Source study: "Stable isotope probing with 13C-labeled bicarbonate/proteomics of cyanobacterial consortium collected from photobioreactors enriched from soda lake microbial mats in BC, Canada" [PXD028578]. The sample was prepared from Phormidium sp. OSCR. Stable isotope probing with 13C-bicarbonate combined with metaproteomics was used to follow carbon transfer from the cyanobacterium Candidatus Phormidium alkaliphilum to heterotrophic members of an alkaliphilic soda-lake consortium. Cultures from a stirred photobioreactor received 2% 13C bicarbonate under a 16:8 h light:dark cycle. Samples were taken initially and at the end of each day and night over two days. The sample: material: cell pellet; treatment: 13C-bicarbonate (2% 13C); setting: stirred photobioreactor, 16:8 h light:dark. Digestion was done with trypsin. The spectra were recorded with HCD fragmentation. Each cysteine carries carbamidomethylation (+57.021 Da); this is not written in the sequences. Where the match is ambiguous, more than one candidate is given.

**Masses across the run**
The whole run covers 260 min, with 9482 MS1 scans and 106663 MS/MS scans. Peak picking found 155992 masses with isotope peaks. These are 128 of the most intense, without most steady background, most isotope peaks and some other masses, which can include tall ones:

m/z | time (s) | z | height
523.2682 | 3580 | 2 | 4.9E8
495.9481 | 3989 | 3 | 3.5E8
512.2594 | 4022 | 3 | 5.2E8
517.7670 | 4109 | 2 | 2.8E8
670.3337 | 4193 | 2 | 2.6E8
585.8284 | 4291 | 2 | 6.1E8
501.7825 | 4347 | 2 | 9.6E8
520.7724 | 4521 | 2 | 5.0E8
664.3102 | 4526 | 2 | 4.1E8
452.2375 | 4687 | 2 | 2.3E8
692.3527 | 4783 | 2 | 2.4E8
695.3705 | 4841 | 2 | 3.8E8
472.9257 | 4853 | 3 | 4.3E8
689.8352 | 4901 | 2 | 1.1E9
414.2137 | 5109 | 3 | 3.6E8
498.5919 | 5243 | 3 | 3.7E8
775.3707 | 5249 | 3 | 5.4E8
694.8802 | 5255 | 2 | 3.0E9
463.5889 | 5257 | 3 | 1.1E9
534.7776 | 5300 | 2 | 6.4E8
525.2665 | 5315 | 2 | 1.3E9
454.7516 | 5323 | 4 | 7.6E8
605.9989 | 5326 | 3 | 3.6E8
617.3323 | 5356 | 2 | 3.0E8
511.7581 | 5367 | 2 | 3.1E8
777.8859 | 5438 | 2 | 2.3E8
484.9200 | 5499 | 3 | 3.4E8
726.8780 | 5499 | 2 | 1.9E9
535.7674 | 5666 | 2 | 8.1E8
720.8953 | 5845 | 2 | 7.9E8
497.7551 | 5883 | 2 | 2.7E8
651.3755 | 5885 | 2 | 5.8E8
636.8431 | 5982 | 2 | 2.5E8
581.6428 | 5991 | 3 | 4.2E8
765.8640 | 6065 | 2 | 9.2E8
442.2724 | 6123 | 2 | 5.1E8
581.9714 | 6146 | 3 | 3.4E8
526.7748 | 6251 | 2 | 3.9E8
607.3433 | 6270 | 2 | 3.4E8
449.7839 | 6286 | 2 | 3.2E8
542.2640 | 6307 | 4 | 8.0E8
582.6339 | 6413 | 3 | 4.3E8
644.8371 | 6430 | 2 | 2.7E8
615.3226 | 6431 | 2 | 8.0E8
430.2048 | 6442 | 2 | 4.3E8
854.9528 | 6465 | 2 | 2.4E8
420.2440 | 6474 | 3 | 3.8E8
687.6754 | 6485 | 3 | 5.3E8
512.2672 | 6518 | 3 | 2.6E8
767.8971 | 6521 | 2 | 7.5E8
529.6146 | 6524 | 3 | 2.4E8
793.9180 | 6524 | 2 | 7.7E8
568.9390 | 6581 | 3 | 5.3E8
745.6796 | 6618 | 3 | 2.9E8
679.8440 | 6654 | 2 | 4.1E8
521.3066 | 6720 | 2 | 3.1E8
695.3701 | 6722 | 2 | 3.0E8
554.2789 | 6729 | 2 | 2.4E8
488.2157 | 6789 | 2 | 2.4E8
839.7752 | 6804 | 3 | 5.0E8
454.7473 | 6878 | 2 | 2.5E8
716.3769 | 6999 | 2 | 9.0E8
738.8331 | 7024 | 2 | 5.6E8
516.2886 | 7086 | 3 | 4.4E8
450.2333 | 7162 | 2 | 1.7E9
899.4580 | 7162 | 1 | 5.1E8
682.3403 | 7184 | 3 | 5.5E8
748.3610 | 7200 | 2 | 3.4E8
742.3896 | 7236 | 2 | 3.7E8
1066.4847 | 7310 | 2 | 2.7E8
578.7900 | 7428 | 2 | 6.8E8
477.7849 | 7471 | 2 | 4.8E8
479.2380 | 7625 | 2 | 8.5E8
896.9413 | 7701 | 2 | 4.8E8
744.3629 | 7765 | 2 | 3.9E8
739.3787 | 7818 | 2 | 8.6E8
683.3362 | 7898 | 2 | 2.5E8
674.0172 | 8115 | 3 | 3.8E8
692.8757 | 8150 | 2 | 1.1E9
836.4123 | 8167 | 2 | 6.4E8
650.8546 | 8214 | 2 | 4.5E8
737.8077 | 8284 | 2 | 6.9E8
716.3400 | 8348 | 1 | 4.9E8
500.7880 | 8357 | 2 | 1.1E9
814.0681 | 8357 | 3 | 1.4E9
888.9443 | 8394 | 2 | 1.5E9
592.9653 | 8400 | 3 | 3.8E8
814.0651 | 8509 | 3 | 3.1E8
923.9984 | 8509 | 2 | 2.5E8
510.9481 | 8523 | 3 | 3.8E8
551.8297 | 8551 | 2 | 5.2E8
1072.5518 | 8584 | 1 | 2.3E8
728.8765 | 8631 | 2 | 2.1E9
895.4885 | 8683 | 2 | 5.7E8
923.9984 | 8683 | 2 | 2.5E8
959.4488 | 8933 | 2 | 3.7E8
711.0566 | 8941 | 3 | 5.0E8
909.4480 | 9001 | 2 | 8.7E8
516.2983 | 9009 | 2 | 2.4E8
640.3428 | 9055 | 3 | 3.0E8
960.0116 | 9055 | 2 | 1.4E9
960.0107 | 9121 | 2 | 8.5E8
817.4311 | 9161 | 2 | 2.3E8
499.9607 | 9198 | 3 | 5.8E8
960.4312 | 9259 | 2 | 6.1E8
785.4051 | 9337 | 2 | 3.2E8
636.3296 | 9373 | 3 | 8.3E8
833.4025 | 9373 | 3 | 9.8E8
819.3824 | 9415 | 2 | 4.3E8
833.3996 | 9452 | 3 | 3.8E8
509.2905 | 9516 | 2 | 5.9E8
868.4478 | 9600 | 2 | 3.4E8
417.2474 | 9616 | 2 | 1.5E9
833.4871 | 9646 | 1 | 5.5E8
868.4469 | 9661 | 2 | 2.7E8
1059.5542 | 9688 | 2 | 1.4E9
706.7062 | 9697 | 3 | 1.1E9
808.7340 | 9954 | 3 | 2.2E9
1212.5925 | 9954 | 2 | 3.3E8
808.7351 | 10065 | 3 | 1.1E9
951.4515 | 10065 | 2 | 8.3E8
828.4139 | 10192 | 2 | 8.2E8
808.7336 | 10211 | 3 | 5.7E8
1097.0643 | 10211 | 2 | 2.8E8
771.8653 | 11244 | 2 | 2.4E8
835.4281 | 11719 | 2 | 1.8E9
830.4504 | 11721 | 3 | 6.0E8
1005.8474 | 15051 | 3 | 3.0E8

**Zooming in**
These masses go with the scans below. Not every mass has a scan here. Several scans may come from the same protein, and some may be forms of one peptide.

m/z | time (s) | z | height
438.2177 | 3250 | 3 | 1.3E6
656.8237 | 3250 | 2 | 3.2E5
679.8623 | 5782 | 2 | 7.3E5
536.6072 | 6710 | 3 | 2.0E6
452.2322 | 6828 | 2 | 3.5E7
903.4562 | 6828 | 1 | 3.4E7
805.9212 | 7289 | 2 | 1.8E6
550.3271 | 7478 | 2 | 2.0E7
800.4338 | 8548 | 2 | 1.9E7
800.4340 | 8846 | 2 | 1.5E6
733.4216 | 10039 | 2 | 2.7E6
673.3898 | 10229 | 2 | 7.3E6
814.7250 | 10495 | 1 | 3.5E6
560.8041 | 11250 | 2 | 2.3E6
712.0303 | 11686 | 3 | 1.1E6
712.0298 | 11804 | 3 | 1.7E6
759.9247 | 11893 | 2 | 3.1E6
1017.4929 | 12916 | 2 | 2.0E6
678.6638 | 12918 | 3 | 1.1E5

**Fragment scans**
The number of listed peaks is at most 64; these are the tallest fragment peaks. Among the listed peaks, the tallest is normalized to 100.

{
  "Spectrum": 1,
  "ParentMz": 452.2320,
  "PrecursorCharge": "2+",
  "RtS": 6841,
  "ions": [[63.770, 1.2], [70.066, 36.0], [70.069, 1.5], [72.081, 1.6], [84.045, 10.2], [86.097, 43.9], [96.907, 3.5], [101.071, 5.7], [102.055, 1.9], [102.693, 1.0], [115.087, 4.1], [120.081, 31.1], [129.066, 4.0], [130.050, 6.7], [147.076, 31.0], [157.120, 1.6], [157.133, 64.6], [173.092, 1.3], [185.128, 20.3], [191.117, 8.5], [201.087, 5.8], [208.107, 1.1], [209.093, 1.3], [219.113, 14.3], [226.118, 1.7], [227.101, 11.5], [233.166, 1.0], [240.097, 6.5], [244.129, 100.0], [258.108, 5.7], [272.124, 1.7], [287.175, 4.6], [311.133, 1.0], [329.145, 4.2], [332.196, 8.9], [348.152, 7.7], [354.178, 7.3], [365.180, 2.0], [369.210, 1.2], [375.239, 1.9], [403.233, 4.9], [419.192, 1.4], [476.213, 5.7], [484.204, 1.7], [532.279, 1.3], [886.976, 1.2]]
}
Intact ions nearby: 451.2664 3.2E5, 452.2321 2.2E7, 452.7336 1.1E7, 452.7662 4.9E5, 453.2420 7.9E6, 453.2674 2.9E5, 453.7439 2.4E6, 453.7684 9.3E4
First choice: ALFAEQPQ
How sure: near certain
Alternatives: n/a
Peak assignments:
147.076	y1 +Q
244.129	y2 +P
185.128	b2 +AL
332.196	b3 +F
403.233	b4 +A
532.279	b5 +E
129.066	y1-H2O
130.050	y1-NH3
226.118	y2-H2O
227.101	y2-NH3
354.178	y3-H2O
484.204	y4-NH3
157.133	a2
375.239	a4
173.092	int AE-CO
191.117	int FA-CO
201.087	int AE
219.113	int FA
240.097	int EQ-H2O
258.108	int EQ
311.133	int AEQ-H2O
329.145	int AEQ
348.152	int FAE
476.213	int FAEQ
70.066	Imm-P
84.045	Imm-E-H2O
86.097	Imm-L/I
101.071	Imm-Q
102.055	Imm-E
120.081	Imm-F

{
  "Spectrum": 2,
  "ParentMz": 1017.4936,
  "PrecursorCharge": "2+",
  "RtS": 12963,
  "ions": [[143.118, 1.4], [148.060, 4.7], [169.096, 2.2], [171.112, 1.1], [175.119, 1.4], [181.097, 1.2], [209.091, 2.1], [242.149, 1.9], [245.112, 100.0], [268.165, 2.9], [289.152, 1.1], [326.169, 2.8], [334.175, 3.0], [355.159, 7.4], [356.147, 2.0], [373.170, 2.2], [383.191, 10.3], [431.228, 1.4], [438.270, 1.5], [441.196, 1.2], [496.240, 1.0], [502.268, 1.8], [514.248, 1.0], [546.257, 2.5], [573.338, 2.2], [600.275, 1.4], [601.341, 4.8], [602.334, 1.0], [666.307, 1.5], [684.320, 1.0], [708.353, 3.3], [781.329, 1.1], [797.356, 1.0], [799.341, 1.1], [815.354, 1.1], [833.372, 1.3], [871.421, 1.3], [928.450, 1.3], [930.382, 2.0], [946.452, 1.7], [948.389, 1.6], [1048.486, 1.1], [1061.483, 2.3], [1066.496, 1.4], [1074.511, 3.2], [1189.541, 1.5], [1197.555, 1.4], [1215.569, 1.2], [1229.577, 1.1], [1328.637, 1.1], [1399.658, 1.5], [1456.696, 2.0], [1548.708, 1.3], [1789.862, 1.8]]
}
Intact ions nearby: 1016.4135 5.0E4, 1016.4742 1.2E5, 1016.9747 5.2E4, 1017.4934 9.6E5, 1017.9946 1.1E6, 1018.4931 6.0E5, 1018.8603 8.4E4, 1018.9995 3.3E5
First choice: GIYPAVDPLDSTSTMLQPE
How sure: near certain
Alternatives: n/a
Peak assignments:
148.060	y1 +E
245.112	y2 +P
373.170	y3 +Q
171.112	b2 +GI
334.175	b3 +Y
431.228	b4 +P
502.268	b5 +A
1548.708	b15
1789.862	b17 +LQ
355.159	y3-H2O
356.147	y3-NH3
1399.658	b14-H2O
143.118	a2
169.096	int PA
242.149	int LQ
268.165	int PAV
326.169	int DPL
383.191	int PAVD
441.196	int DPLD
514.248	int PLDST

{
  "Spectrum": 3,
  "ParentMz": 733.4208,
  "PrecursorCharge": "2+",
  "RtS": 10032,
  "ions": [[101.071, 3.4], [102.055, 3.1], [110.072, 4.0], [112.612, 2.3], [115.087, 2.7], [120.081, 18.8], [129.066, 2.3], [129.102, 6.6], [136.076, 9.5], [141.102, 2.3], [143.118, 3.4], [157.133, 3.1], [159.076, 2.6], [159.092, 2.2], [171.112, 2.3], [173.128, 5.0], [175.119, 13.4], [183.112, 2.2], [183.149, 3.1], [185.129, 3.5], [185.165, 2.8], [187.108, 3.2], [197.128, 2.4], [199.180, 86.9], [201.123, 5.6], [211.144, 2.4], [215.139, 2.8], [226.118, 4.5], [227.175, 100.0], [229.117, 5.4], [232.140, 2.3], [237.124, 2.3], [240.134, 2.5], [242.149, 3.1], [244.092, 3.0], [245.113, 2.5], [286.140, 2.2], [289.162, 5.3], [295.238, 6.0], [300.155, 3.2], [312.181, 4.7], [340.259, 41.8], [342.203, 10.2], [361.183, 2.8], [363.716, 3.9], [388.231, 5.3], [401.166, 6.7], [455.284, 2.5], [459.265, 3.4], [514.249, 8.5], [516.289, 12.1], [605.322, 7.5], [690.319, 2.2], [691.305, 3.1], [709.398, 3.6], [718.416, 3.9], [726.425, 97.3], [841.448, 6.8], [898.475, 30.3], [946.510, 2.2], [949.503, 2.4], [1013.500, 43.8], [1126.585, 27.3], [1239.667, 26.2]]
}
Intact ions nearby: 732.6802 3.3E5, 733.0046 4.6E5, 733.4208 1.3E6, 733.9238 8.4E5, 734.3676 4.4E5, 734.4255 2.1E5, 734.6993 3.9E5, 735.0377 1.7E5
First choice: IILLDGDPIGAVNR
How sure: near certain
Alternatives: n/a
Peak assignments:
175.119	y1 +R
289.162	y2 +N
388.231	y3 +V
459.265	y4 +A
516.289	y5 +G
726.425	y7 +PI
363.716	y7 2+
841.448	y8 +D
898.475	y9 +G
1013.500	y10 +D
1126.585	y11 +L
1239.667	y12 +L
227.175	b2 +II
340.259	b3 +L
709.398	y7-NH3
199.180	a2
101.071	int GA-CO
129.066	int GA
143.118	int IG-CO
171.112	int IG
183.149	int PI-CO
201.123	int LD-CO
211.144	int PI
229.117	int LD
242.149	int IGA
286.140	int LDG
342.203	int LLD
401.166	int LDGD
455.284	int ILLD

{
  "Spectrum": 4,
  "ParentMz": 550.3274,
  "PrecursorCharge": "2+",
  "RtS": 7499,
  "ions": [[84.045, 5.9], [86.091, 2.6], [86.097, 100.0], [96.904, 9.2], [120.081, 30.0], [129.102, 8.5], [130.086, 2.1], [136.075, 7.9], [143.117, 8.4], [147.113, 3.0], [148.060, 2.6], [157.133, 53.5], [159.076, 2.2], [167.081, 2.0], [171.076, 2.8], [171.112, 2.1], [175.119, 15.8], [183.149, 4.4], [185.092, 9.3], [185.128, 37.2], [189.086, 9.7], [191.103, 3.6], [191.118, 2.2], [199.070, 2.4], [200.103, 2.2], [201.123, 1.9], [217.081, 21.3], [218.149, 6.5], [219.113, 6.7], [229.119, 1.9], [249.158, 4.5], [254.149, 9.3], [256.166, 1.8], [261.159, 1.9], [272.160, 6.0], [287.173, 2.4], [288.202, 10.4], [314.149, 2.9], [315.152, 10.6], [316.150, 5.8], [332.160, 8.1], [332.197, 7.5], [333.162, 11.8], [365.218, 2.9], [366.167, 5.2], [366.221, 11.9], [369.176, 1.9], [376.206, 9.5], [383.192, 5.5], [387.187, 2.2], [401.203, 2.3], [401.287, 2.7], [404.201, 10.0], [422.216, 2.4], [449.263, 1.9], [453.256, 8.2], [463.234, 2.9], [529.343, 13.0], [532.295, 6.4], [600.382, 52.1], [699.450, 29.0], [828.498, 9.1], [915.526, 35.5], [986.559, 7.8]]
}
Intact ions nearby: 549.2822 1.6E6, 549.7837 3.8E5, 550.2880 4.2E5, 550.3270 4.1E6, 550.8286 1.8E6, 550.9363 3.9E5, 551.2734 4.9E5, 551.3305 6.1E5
First choice: LASEVAQILR
How sure: near certain
Alternatives: n/a
Peak assignments:
175.119	y1 +R
288.202	y2 +L
401.287	y3 +I
529.343	y4 +Q
600.382	y5 +A
699.450	y6 +V
828.498	y7 +E
915.526	y8 +S
986.559	y9 +A
185.128	b2 +LA
272.160	b3 +S
401.203	b4 +E
449.263	y8-H2O 2+
254.149	b3-H2O
383.192	b4-H2O
157.133	a2
143.117	int VA-CO
159.076	int AS
171.112	int VA
189.086	int SE-CO
199.070	int SE-H2O
200.103	int AQ
201.123	int EV-CO
217.081	int SE
229.119	int EV
316.150	int SEV
387.187	int ASEV
84.045	Imm-E-H2O
86.097	Imm-L/I

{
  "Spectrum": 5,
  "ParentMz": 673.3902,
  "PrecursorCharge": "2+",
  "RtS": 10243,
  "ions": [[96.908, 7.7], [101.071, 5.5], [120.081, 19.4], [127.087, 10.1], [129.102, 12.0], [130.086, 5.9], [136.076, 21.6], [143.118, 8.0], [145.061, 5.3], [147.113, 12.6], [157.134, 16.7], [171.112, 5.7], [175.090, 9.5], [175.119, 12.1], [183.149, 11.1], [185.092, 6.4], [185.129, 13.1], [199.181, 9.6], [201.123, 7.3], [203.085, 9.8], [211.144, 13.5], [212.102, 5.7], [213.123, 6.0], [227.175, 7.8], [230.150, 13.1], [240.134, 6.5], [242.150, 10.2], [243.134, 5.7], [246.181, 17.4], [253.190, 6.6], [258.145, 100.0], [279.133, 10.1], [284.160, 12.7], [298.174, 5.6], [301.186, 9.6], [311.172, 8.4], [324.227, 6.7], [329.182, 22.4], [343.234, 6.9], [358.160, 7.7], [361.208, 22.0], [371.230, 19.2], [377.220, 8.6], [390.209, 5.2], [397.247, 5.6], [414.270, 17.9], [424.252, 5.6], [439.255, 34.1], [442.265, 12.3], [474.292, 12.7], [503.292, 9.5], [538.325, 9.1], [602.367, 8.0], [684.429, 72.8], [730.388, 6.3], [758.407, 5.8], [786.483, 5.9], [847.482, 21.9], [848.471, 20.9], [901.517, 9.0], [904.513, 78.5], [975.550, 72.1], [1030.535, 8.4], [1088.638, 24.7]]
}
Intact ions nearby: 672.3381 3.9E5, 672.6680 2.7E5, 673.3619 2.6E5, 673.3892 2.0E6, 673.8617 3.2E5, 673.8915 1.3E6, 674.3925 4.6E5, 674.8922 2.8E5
First choice: SGILAGYPLIDVK
How sure: near certain
Alternatives: n/a
Peak assignments:
147.113	y1 +K
246.181	y2 +V
361.208	y3 +D
474.292	y4 +I
684.429	y6 +PL
424.252	y7 2+ +Y
904.513	y8 +G
975.550	y9 +A
1088.638	y10 +L
145.061	b2 +SG
258.145	b3 +I
371.230	b4 +L
442.265	b5 +A
129.102	y1-H2O
130.086	y1-NH3
240.134	b3-H2O
230.150	a3
343.234	a4
414.270	a5
143.118	int GI-CO
157.134	int LA-CO
171.112	int GI
183.149	int PL-CO
185.129	int LA
199.181	int IL-CO
211.144	int PL
227.175	int IL
242.150	int LAG
324.227	int PLI
439.255	int PLID
538.325	int PLIDV
136.076	Imm-Y

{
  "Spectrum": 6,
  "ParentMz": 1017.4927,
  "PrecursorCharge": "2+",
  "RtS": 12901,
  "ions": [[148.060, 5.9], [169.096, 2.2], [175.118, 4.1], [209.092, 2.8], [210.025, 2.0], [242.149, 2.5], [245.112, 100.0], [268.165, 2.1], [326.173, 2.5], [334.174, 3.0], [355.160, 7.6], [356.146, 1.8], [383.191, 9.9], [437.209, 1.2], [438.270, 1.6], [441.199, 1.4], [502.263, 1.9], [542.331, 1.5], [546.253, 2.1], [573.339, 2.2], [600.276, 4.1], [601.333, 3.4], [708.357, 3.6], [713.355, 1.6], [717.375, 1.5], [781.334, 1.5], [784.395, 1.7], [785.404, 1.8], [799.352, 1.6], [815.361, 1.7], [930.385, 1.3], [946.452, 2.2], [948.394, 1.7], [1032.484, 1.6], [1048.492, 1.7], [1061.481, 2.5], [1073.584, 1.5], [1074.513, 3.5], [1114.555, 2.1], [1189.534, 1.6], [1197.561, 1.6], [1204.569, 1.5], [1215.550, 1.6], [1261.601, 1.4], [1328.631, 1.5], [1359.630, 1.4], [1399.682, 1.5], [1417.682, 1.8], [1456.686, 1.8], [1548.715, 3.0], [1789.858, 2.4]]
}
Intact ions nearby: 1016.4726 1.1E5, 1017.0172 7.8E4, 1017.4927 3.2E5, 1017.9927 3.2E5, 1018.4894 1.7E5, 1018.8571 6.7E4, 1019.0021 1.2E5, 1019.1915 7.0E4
Same precursor as scan 2. The peaks in common include that scan's b3, b5, b15, b17, y1 and y2.
First choice: GIYPAVDPLDSTSTMLQPE
How sure: very likely
Alternatives: n/a
Peak assignments:
148.060	y1 +E
245.112	y2 +P
334.174	b3 +GIY
502.263	b5 +PA
601.333	b6 +V
1417.682	b14
1548.715	b15 +M
1789.858	b17 +LQ
355.160	y3-H2O
356.146	y3-NH3
1399.682	b14-H2O
573.339	a6
169.096	int PA
242.149	int LQ
268.165	int PAV
383.191	int PAVD
441.199	int DPLD

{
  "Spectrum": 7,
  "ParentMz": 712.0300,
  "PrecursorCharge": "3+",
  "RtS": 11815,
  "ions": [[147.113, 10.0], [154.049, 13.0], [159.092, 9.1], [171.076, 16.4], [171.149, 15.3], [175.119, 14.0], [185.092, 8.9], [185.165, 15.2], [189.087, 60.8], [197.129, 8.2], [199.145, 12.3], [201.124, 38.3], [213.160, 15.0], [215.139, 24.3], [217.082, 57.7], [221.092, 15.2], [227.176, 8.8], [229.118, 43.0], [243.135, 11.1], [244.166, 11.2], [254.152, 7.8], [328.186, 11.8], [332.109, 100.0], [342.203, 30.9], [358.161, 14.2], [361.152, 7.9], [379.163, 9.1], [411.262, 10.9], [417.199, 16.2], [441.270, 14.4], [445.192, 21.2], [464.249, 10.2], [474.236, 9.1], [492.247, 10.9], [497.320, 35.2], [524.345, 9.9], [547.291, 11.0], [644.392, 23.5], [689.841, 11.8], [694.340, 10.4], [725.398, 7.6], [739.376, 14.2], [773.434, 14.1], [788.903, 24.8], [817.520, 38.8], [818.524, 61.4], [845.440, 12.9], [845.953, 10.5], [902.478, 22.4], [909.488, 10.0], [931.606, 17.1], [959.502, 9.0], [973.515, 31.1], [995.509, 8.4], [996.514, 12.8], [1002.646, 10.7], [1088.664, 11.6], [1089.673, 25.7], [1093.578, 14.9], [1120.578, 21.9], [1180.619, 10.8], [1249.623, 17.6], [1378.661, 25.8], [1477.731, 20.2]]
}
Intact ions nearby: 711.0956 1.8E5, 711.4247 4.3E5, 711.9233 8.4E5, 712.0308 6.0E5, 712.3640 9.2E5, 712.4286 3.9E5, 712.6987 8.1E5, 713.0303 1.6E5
First choice: unknown

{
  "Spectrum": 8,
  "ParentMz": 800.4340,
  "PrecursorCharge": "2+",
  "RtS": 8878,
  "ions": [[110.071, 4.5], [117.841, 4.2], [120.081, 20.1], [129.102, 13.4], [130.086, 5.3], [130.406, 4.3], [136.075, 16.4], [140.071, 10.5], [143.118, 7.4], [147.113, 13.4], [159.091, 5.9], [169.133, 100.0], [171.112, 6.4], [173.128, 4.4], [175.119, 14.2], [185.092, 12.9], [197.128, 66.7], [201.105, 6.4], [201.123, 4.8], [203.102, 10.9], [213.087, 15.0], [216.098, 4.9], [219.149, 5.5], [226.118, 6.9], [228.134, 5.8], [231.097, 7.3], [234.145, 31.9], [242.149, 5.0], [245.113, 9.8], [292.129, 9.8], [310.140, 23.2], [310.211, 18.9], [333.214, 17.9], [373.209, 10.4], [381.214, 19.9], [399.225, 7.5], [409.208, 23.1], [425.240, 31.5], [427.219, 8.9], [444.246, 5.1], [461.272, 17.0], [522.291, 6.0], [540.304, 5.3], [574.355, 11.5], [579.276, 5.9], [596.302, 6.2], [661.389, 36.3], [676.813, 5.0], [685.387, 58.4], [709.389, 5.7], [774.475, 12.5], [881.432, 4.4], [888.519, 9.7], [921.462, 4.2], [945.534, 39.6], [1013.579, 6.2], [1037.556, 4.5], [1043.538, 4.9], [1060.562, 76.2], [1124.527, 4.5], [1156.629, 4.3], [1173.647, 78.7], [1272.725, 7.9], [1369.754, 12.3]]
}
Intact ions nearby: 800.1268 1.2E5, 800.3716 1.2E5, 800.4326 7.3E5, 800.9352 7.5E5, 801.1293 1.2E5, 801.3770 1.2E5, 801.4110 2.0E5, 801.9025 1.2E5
First choice: ETPVLDGNISLQVSK
How sure: near certain
Alternatives: n/a
Peak assignments:
147.113	y1 +K
234.145	y2 +S
333.214	y3 +V
461.272	y4 +Q
574.355	y5 +L
661.389	y6 +S
774.475	y7 +I
888.519	y8 +N
945.534	y9 +G
1060.562	y10 +D
1173.647	y11 +L
1272.725	y12 +V
685.387	y13 2+ +P
231.097	b2 +ET
427.219	b4 +PV
540.304	b5 +L
129.102	y1-H2O
130.086	y1-NH3
444.246	y4-NH3
1043.538	y10-NH3
1156.629	y11-NH3
213.087	b2-H2O
310.140	b3-H2O
409.208	b4-H2O
522.291	b5-H2O
921.462	b9-H2O
203.102	a2
399.225	a4
169.133	int PV-CO
173.128	int IS-CO
197.128	int PV
201.123	int IS
228.134	int NI
242.149	int LQ
310.211	int PVL
425.240	int PVLD
596.302	int PVLDGN

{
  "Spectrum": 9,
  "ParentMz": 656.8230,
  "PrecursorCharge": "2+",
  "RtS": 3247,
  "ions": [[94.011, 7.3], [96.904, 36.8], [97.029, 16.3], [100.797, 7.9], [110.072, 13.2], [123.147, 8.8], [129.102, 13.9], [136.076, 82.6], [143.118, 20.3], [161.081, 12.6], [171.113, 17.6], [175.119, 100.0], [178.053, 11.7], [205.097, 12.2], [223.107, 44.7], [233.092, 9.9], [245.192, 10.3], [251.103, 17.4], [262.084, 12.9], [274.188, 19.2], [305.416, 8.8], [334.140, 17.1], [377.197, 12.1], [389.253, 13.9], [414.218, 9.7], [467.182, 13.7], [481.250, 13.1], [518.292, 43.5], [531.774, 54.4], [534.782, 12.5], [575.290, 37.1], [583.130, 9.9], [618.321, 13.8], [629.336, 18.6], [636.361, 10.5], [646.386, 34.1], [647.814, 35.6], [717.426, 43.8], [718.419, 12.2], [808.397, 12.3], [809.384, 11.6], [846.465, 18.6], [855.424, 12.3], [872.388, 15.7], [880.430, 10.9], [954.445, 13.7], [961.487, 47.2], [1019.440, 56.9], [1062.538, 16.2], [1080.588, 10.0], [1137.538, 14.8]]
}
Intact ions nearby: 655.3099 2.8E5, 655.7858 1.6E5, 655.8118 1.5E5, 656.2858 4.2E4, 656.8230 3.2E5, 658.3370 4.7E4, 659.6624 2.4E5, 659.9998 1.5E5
First choice: YSTDEAKETLR
How sure: near certain
Alternatives: n/a
Peak assignments:
175.119	y1 +R
389.253	y3 +TL
518.292	y4 +E
646.386	y5 +K
717.426	y6 +A
846.465	y7 +E
961.487	y8 +D
481.250	y8 2+
1062.538	y9 +T
531.774	y9 2+
575.290	y10 2+ +S
251.103	b2 +YS
467.182	b4 +TD
233.092	b2-H2O
334.140	b3-H2O
223.107	a2
647.814	parent-H2O 2+
136.076	Imm-Y

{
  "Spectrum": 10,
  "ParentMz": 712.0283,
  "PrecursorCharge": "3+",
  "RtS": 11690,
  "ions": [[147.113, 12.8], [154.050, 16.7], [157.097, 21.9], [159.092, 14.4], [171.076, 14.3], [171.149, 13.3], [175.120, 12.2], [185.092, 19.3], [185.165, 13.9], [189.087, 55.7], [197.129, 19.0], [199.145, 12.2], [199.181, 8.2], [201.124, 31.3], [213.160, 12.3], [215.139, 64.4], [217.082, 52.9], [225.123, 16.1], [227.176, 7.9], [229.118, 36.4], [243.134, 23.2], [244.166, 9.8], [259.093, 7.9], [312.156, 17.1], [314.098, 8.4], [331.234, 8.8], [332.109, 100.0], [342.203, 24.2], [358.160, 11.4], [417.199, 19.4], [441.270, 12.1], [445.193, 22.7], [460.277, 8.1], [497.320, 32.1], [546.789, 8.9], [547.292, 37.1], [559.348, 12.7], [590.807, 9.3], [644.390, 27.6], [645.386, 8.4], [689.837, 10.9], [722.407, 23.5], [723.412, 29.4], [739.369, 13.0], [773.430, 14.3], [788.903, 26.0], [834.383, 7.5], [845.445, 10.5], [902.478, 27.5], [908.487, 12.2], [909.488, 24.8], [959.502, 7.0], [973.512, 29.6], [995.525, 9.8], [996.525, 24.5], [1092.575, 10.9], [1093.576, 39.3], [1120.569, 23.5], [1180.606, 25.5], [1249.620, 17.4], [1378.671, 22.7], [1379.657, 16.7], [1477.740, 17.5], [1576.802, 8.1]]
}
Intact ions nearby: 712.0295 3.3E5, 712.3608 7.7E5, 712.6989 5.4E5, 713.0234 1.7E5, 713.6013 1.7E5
First choice: not identified

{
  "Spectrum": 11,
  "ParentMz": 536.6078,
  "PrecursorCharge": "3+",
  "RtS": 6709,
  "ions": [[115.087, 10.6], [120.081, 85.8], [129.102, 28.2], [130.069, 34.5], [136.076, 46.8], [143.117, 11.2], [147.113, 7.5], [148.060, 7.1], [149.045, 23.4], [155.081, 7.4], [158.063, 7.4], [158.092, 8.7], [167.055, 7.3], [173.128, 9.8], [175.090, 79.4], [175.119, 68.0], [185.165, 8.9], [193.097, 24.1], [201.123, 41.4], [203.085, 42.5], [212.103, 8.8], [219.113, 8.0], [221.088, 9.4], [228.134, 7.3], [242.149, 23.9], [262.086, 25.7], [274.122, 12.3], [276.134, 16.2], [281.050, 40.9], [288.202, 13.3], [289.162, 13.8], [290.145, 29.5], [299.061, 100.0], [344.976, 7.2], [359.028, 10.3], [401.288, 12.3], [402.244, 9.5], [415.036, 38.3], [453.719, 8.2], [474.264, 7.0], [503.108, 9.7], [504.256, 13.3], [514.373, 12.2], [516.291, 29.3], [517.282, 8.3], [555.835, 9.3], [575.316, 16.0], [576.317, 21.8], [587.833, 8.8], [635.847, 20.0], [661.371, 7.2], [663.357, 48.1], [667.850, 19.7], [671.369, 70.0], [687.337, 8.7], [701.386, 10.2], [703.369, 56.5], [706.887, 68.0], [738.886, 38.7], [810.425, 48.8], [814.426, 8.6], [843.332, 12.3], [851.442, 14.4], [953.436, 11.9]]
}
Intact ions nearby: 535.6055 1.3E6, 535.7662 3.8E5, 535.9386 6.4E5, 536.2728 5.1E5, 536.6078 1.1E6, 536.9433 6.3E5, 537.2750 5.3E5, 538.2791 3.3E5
First choice: MAACLRDM[+15.9949]EIILR
How sure: near certain
Alternatives: n/a
Peak assignments:
175.119	y1 +R
288.202	y2 +L
401.288	y3 +I
514.373	y4 +I
587.833	y9 2+
667.850	y10 2+ +C
703.369	y11 2+ +A
738.886	y12 2+ +A
203.085	b2 +MA
274.122	b3 +A
158.092	y1-NH3
555.835	y9-CH4SO 2+
635.847	y10-CH4SO 2+
671.369	y11-CH4SO 2+
706.887	y12-CH4SO 2+
175.090	a2

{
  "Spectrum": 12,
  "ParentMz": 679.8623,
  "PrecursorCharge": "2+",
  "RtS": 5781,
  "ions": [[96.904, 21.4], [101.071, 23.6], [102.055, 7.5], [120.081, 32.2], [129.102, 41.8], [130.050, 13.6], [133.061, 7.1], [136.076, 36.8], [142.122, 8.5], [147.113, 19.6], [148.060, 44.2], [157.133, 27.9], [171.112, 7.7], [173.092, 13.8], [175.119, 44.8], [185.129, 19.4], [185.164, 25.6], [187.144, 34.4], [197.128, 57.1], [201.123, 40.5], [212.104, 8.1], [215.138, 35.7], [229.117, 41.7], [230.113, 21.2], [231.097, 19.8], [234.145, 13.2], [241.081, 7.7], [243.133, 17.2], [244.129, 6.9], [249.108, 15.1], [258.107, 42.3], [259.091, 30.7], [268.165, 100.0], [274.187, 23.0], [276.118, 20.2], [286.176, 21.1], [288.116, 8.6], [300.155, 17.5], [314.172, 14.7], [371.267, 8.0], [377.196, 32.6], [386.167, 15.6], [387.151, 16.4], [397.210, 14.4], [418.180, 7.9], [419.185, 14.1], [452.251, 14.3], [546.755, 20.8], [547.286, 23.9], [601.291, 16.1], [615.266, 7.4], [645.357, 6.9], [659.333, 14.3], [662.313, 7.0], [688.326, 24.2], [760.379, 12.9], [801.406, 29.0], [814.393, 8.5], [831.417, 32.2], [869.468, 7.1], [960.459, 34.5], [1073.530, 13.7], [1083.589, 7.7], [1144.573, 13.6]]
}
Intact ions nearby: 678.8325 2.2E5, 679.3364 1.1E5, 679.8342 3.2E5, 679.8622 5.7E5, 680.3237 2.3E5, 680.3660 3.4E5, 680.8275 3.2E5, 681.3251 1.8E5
First choice: LTALEADKIQQE
How sure: near certain
Alternatives: n/a
From: DNA gyrase subunit A (gyrA, A0A1U7JB29, Phormidium tenue)
Peak assignments:
148.060	y1 +E
276.118	y2 +Q
645.357	y5 +KIQ
760.379	y6 +D
831.417	y7 +A
960.459	y8 +E
1073.530	y9 +L
1144.573	y10 +A
215.138	b2 +LT
286.176	b3 +A
1083.589	b10
130.050	y1-H2O
258.107	y2-H2O
259.091	y2-NH3
386.167	y3-H2O
387.151	y3-NH3
814.393	y7-NH3
197.128	b2-H2O
268.165	b3-H2O
187.144	a2
157.133	int AL-CO
173.092	int TA
185.129	int AL
243.133	int LE
244.129	int DK
314.172	int ALE
101.071	Imm-Q
102.055	Imm-E

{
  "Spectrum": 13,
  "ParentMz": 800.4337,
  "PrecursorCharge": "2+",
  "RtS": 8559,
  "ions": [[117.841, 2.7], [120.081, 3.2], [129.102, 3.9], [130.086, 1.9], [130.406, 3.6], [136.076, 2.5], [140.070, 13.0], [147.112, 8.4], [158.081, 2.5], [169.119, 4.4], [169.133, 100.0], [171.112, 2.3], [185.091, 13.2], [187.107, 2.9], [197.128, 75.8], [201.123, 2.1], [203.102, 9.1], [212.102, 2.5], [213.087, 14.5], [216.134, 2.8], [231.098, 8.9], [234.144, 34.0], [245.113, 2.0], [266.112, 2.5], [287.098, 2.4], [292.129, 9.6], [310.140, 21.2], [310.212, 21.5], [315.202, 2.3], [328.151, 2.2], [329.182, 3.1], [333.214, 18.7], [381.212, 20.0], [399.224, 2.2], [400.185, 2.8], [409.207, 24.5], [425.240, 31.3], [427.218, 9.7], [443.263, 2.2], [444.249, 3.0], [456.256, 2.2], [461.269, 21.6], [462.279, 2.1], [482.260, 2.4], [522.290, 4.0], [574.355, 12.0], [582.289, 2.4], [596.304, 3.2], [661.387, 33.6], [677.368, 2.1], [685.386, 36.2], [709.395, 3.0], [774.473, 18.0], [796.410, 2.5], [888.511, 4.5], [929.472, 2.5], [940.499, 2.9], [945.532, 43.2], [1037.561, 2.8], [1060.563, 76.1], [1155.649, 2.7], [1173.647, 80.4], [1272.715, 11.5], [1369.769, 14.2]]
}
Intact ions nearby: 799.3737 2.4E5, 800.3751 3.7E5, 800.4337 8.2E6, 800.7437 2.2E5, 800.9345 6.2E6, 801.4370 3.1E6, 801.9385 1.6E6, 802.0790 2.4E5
Same precursor as scan 8, but 5 min earlier. Recurring here: that scan's y6, y7, y8, y9, y10, y11, y12 and y13 2+.
First choice: ETPVLDGNISLQVSK
How sure: near certain
Alternatives: n/a
Peak assignments:
147.112	y1 +K
234.144	y2 +S
333.214	y3 +V
461.269	y4 +Q
574.355	y5 +L
661.387	y6 +S
774.473	y7 +I
888.511	y8 +N
945.532	y9 +G
1060.563	y10 +D
1173.647	y11 +L
1272.715	y12 +V
1369.769	y13 +P
685.386	y13 2+
231.098	b2 +ET
328.151	b3 +P
427.218	b4 +V
129.102	y1-H2O
130.086	y1-NH3
216.134	y2-H2O
315.202	y3-H2O
443.263	y4-H2O
444.249	y4-NH3
213.087	b2-H2O
310.140	b3-H2O
409.207	b4-H2O
522.290	b5-H2O
203.102	a2
399.224	a4
169.133	int PV-CO
187.107	int VS
197.128	int PV
201.123	int IS
287.098	int DGN
310.212	int PVL
329.182	int SLQ
400.185	int LDGN
425.240	int PVLD
482.260	int PVLDG
596.304	int PVLDGN

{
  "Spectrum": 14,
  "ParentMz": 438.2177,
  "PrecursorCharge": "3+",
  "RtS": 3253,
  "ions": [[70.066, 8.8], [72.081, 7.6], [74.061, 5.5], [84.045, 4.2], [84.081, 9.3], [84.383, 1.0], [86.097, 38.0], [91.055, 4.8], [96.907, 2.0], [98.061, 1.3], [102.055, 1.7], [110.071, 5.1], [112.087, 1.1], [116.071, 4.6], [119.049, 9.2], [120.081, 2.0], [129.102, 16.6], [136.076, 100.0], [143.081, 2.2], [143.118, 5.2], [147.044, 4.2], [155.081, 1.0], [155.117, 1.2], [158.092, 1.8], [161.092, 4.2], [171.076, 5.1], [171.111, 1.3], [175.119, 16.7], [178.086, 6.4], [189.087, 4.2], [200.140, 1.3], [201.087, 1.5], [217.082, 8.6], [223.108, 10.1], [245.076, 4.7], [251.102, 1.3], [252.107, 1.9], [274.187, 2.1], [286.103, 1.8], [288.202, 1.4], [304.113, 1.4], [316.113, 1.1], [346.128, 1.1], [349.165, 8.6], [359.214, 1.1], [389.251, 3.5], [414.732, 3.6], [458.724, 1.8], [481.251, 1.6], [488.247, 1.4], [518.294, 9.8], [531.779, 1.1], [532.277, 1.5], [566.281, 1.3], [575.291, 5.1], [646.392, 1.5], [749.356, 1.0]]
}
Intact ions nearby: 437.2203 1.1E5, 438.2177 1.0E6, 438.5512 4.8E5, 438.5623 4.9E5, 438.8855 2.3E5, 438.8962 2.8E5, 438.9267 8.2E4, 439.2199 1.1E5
Same neutral mass as scan 9, in a different charge state and at about the same time. Shared peaks include scan 9's b2, y1, y3, y4, y5, y8 2+, y9 2+ and y10 2+.
First choice: YSTDEAKETLR
How sure: near certain
Alternatives: n/a
Peak assignments:
175.119	y1 +R
288.202	y2 +L
389.251	y3 +T
518.294	y4 +E
646.392	y5 +K
359.214	y6 2+ +A
481.251	y8 2+ +DE
531.779	y9 2+ +T
575.291	y10 2+ +S
251.102	b2 +YS
158.092	y1-NH3
414.732	y7-H2O 2+
566.281	y10-H2O 2+
223.108	a2
161.092	int ST-CO
171.076	int ST-H2O
189.087	int ST
200.140	int AK
201.087	int EA
217.082	int TD
245.076	int DE
286.103	int STD-H2O
304.113	int STD
316.113	int DEA
74.061	Imm-T
84.045	Imm-E-H2O
84.081	Imm-K-NH3
86.097	Imm-L/I
102.055	Imm-E
112.087	Imm-R-NH3
136.076	Imm-Y

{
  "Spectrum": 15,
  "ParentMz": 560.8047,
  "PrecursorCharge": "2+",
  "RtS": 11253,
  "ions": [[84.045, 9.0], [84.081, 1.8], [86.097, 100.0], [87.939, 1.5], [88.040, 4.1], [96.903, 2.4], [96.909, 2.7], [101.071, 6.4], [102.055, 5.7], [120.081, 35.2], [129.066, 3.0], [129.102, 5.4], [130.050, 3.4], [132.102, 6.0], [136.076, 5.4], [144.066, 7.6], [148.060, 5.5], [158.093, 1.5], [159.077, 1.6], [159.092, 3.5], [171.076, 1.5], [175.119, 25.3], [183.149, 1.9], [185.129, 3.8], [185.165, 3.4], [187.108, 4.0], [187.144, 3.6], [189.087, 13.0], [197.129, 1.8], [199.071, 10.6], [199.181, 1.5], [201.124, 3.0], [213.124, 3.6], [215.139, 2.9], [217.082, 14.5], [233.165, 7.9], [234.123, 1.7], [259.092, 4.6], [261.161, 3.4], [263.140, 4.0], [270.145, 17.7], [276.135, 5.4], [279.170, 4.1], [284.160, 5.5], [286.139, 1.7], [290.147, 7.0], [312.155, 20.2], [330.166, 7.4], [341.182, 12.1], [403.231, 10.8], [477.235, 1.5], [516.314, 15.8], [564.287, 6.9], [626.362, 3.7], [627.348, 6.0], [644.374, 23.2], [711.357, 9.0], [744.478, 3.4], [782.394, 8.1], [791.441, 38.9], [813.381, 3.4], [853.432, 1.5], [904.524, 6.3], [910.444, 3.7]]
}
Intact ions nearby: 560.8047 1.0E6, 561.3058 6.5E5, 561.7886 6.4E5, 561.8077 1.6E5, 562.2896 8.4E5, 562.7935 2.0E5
First choice: ELSFQLIDR
How sure: likely
Alternatives: n/a
Peak assignments:
175.119	y1 +R
290.147	y2 +D
403.231	y3 +I
516.314	y4 +L
644.374	y5 +Q
791.441	y6 +F
330.166	b3 +ELS
477.235	b4 +F
158.093	y1-NH3
626.362	y5-H2O
627.348	y5-NH3
312.155	b3-H2O
102.055	a1
215.139	a2
201.124	int LS
276.135	int FQ
84.045	Imm-E-H2O
86.097	Imm-L/I
88.040	Imm-D
101.071	Imm-Q
120.081	Imm-F

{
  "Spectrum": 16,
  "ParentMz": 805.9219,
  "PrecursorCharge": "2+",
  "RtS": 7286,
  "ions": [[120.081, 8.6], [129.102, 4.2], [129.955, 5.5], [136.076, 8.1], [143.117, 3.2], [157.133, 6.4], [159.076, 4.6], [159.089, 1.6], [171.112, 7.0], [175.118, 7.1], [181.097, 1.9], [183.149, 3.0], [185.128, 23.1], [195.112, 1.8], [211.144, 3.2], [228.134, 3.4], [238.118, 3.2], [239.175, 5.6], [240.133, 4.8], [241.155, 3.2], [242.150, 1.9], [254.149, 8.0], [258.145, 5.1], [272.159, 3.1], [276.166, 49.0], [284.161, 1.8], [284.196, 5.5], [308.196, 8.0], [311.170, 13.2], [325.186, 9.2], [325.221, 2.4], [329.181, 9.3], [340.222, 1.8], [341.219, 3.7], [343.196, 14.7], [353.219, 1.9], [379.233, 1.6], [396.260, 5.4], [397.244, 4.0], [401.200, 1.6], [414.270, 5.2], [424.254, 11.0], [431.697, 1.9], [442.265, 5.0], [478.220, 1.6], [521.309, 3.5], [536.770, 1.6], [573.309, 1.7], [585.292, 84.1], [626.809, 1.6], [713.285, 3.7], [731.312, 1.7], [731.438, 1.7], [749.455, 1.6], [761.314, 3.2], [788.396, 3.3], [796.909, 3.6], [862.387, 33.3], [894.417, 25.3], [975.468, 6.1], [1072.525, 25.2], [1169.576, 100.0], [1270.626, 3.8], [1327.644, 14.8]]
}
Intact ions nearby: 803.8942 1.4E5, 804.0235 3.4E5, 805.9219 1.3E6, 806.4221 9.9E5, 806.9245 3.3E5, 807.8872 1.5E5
First choice: IAVGTPPLPTGESDTR
How sure: near certain
Alternatives: n/a
Peak assignments:
175.118	y1 +R
276.166	y2 +T
478.220	y4 +SD
862.387	y8
431.697	y8 2+
975.468	y9 +L
1072.525	y10 +P
536.770	y10 2+
1169.576	y11 +P
585.292	y11 2+
1270.626	y12 +T
1327.644	y13 +G
185.128	b2 +IA
284.196	b3 +V
341.219	b4 +G
442.265	b5 +T
749.455	b8 +PPL
626.809	y12-H2O 2+
424.254	b5-H2O
521.309	b6-H2O
731.438	b8-H2O
157.133	a2
414.270	a5
796.909	parent-H2O 2+
143.117	int AV-CO
159.076	int GT
171.112	int AV
183.149	int PL-CO
195.112	int PP
211.144	int PL
228.134	int AVG
240.133	int VGT-H2O
258.145	int VGT
308.196	int PPL
329.181	int AVGT

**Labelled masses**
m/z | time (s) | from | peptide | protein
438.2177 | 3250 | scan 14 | YSTDEAKETLR | -
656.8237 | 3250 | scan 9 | YSTDEAKETLR | -
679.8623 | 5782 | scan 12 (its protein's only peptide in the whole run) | LTALEADKIQQE | gyrA (rests on one peptide)
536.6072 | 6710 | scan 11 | MAACLRDM[+15.9949]EIILR | -
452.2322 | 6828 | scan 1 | ALFAEQPQ | -
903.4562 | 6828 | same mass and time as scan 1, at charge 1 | ALFAEQPQ | -
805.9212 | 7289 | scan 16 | IAVGTPPLPTGESDTR | -
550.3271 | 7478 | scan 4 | LASEVAQILR | -
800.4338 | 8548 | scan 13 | ETPVLDGNISLQVSK | -
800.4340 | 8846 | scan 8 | ETPVLDGNISLQVSK | -
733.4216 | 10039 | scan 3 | IILLDGDPIGAVNR | -
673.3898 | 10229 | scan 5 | SGILAGYPLIDVK | -
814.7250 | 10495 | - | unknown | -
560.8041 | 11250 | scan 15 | ELSFQLIDR (uncertain) | -
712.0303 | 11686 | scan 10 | unknown | -
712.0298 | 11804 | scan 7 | unknown | -
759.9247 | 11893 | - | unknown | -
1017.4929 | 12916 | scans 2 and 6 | GIYPAVDPLDSTSTMLQPE | -
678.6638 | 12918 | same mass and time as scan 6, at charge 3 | GIYPAVDPLDSTSTMLQPE | -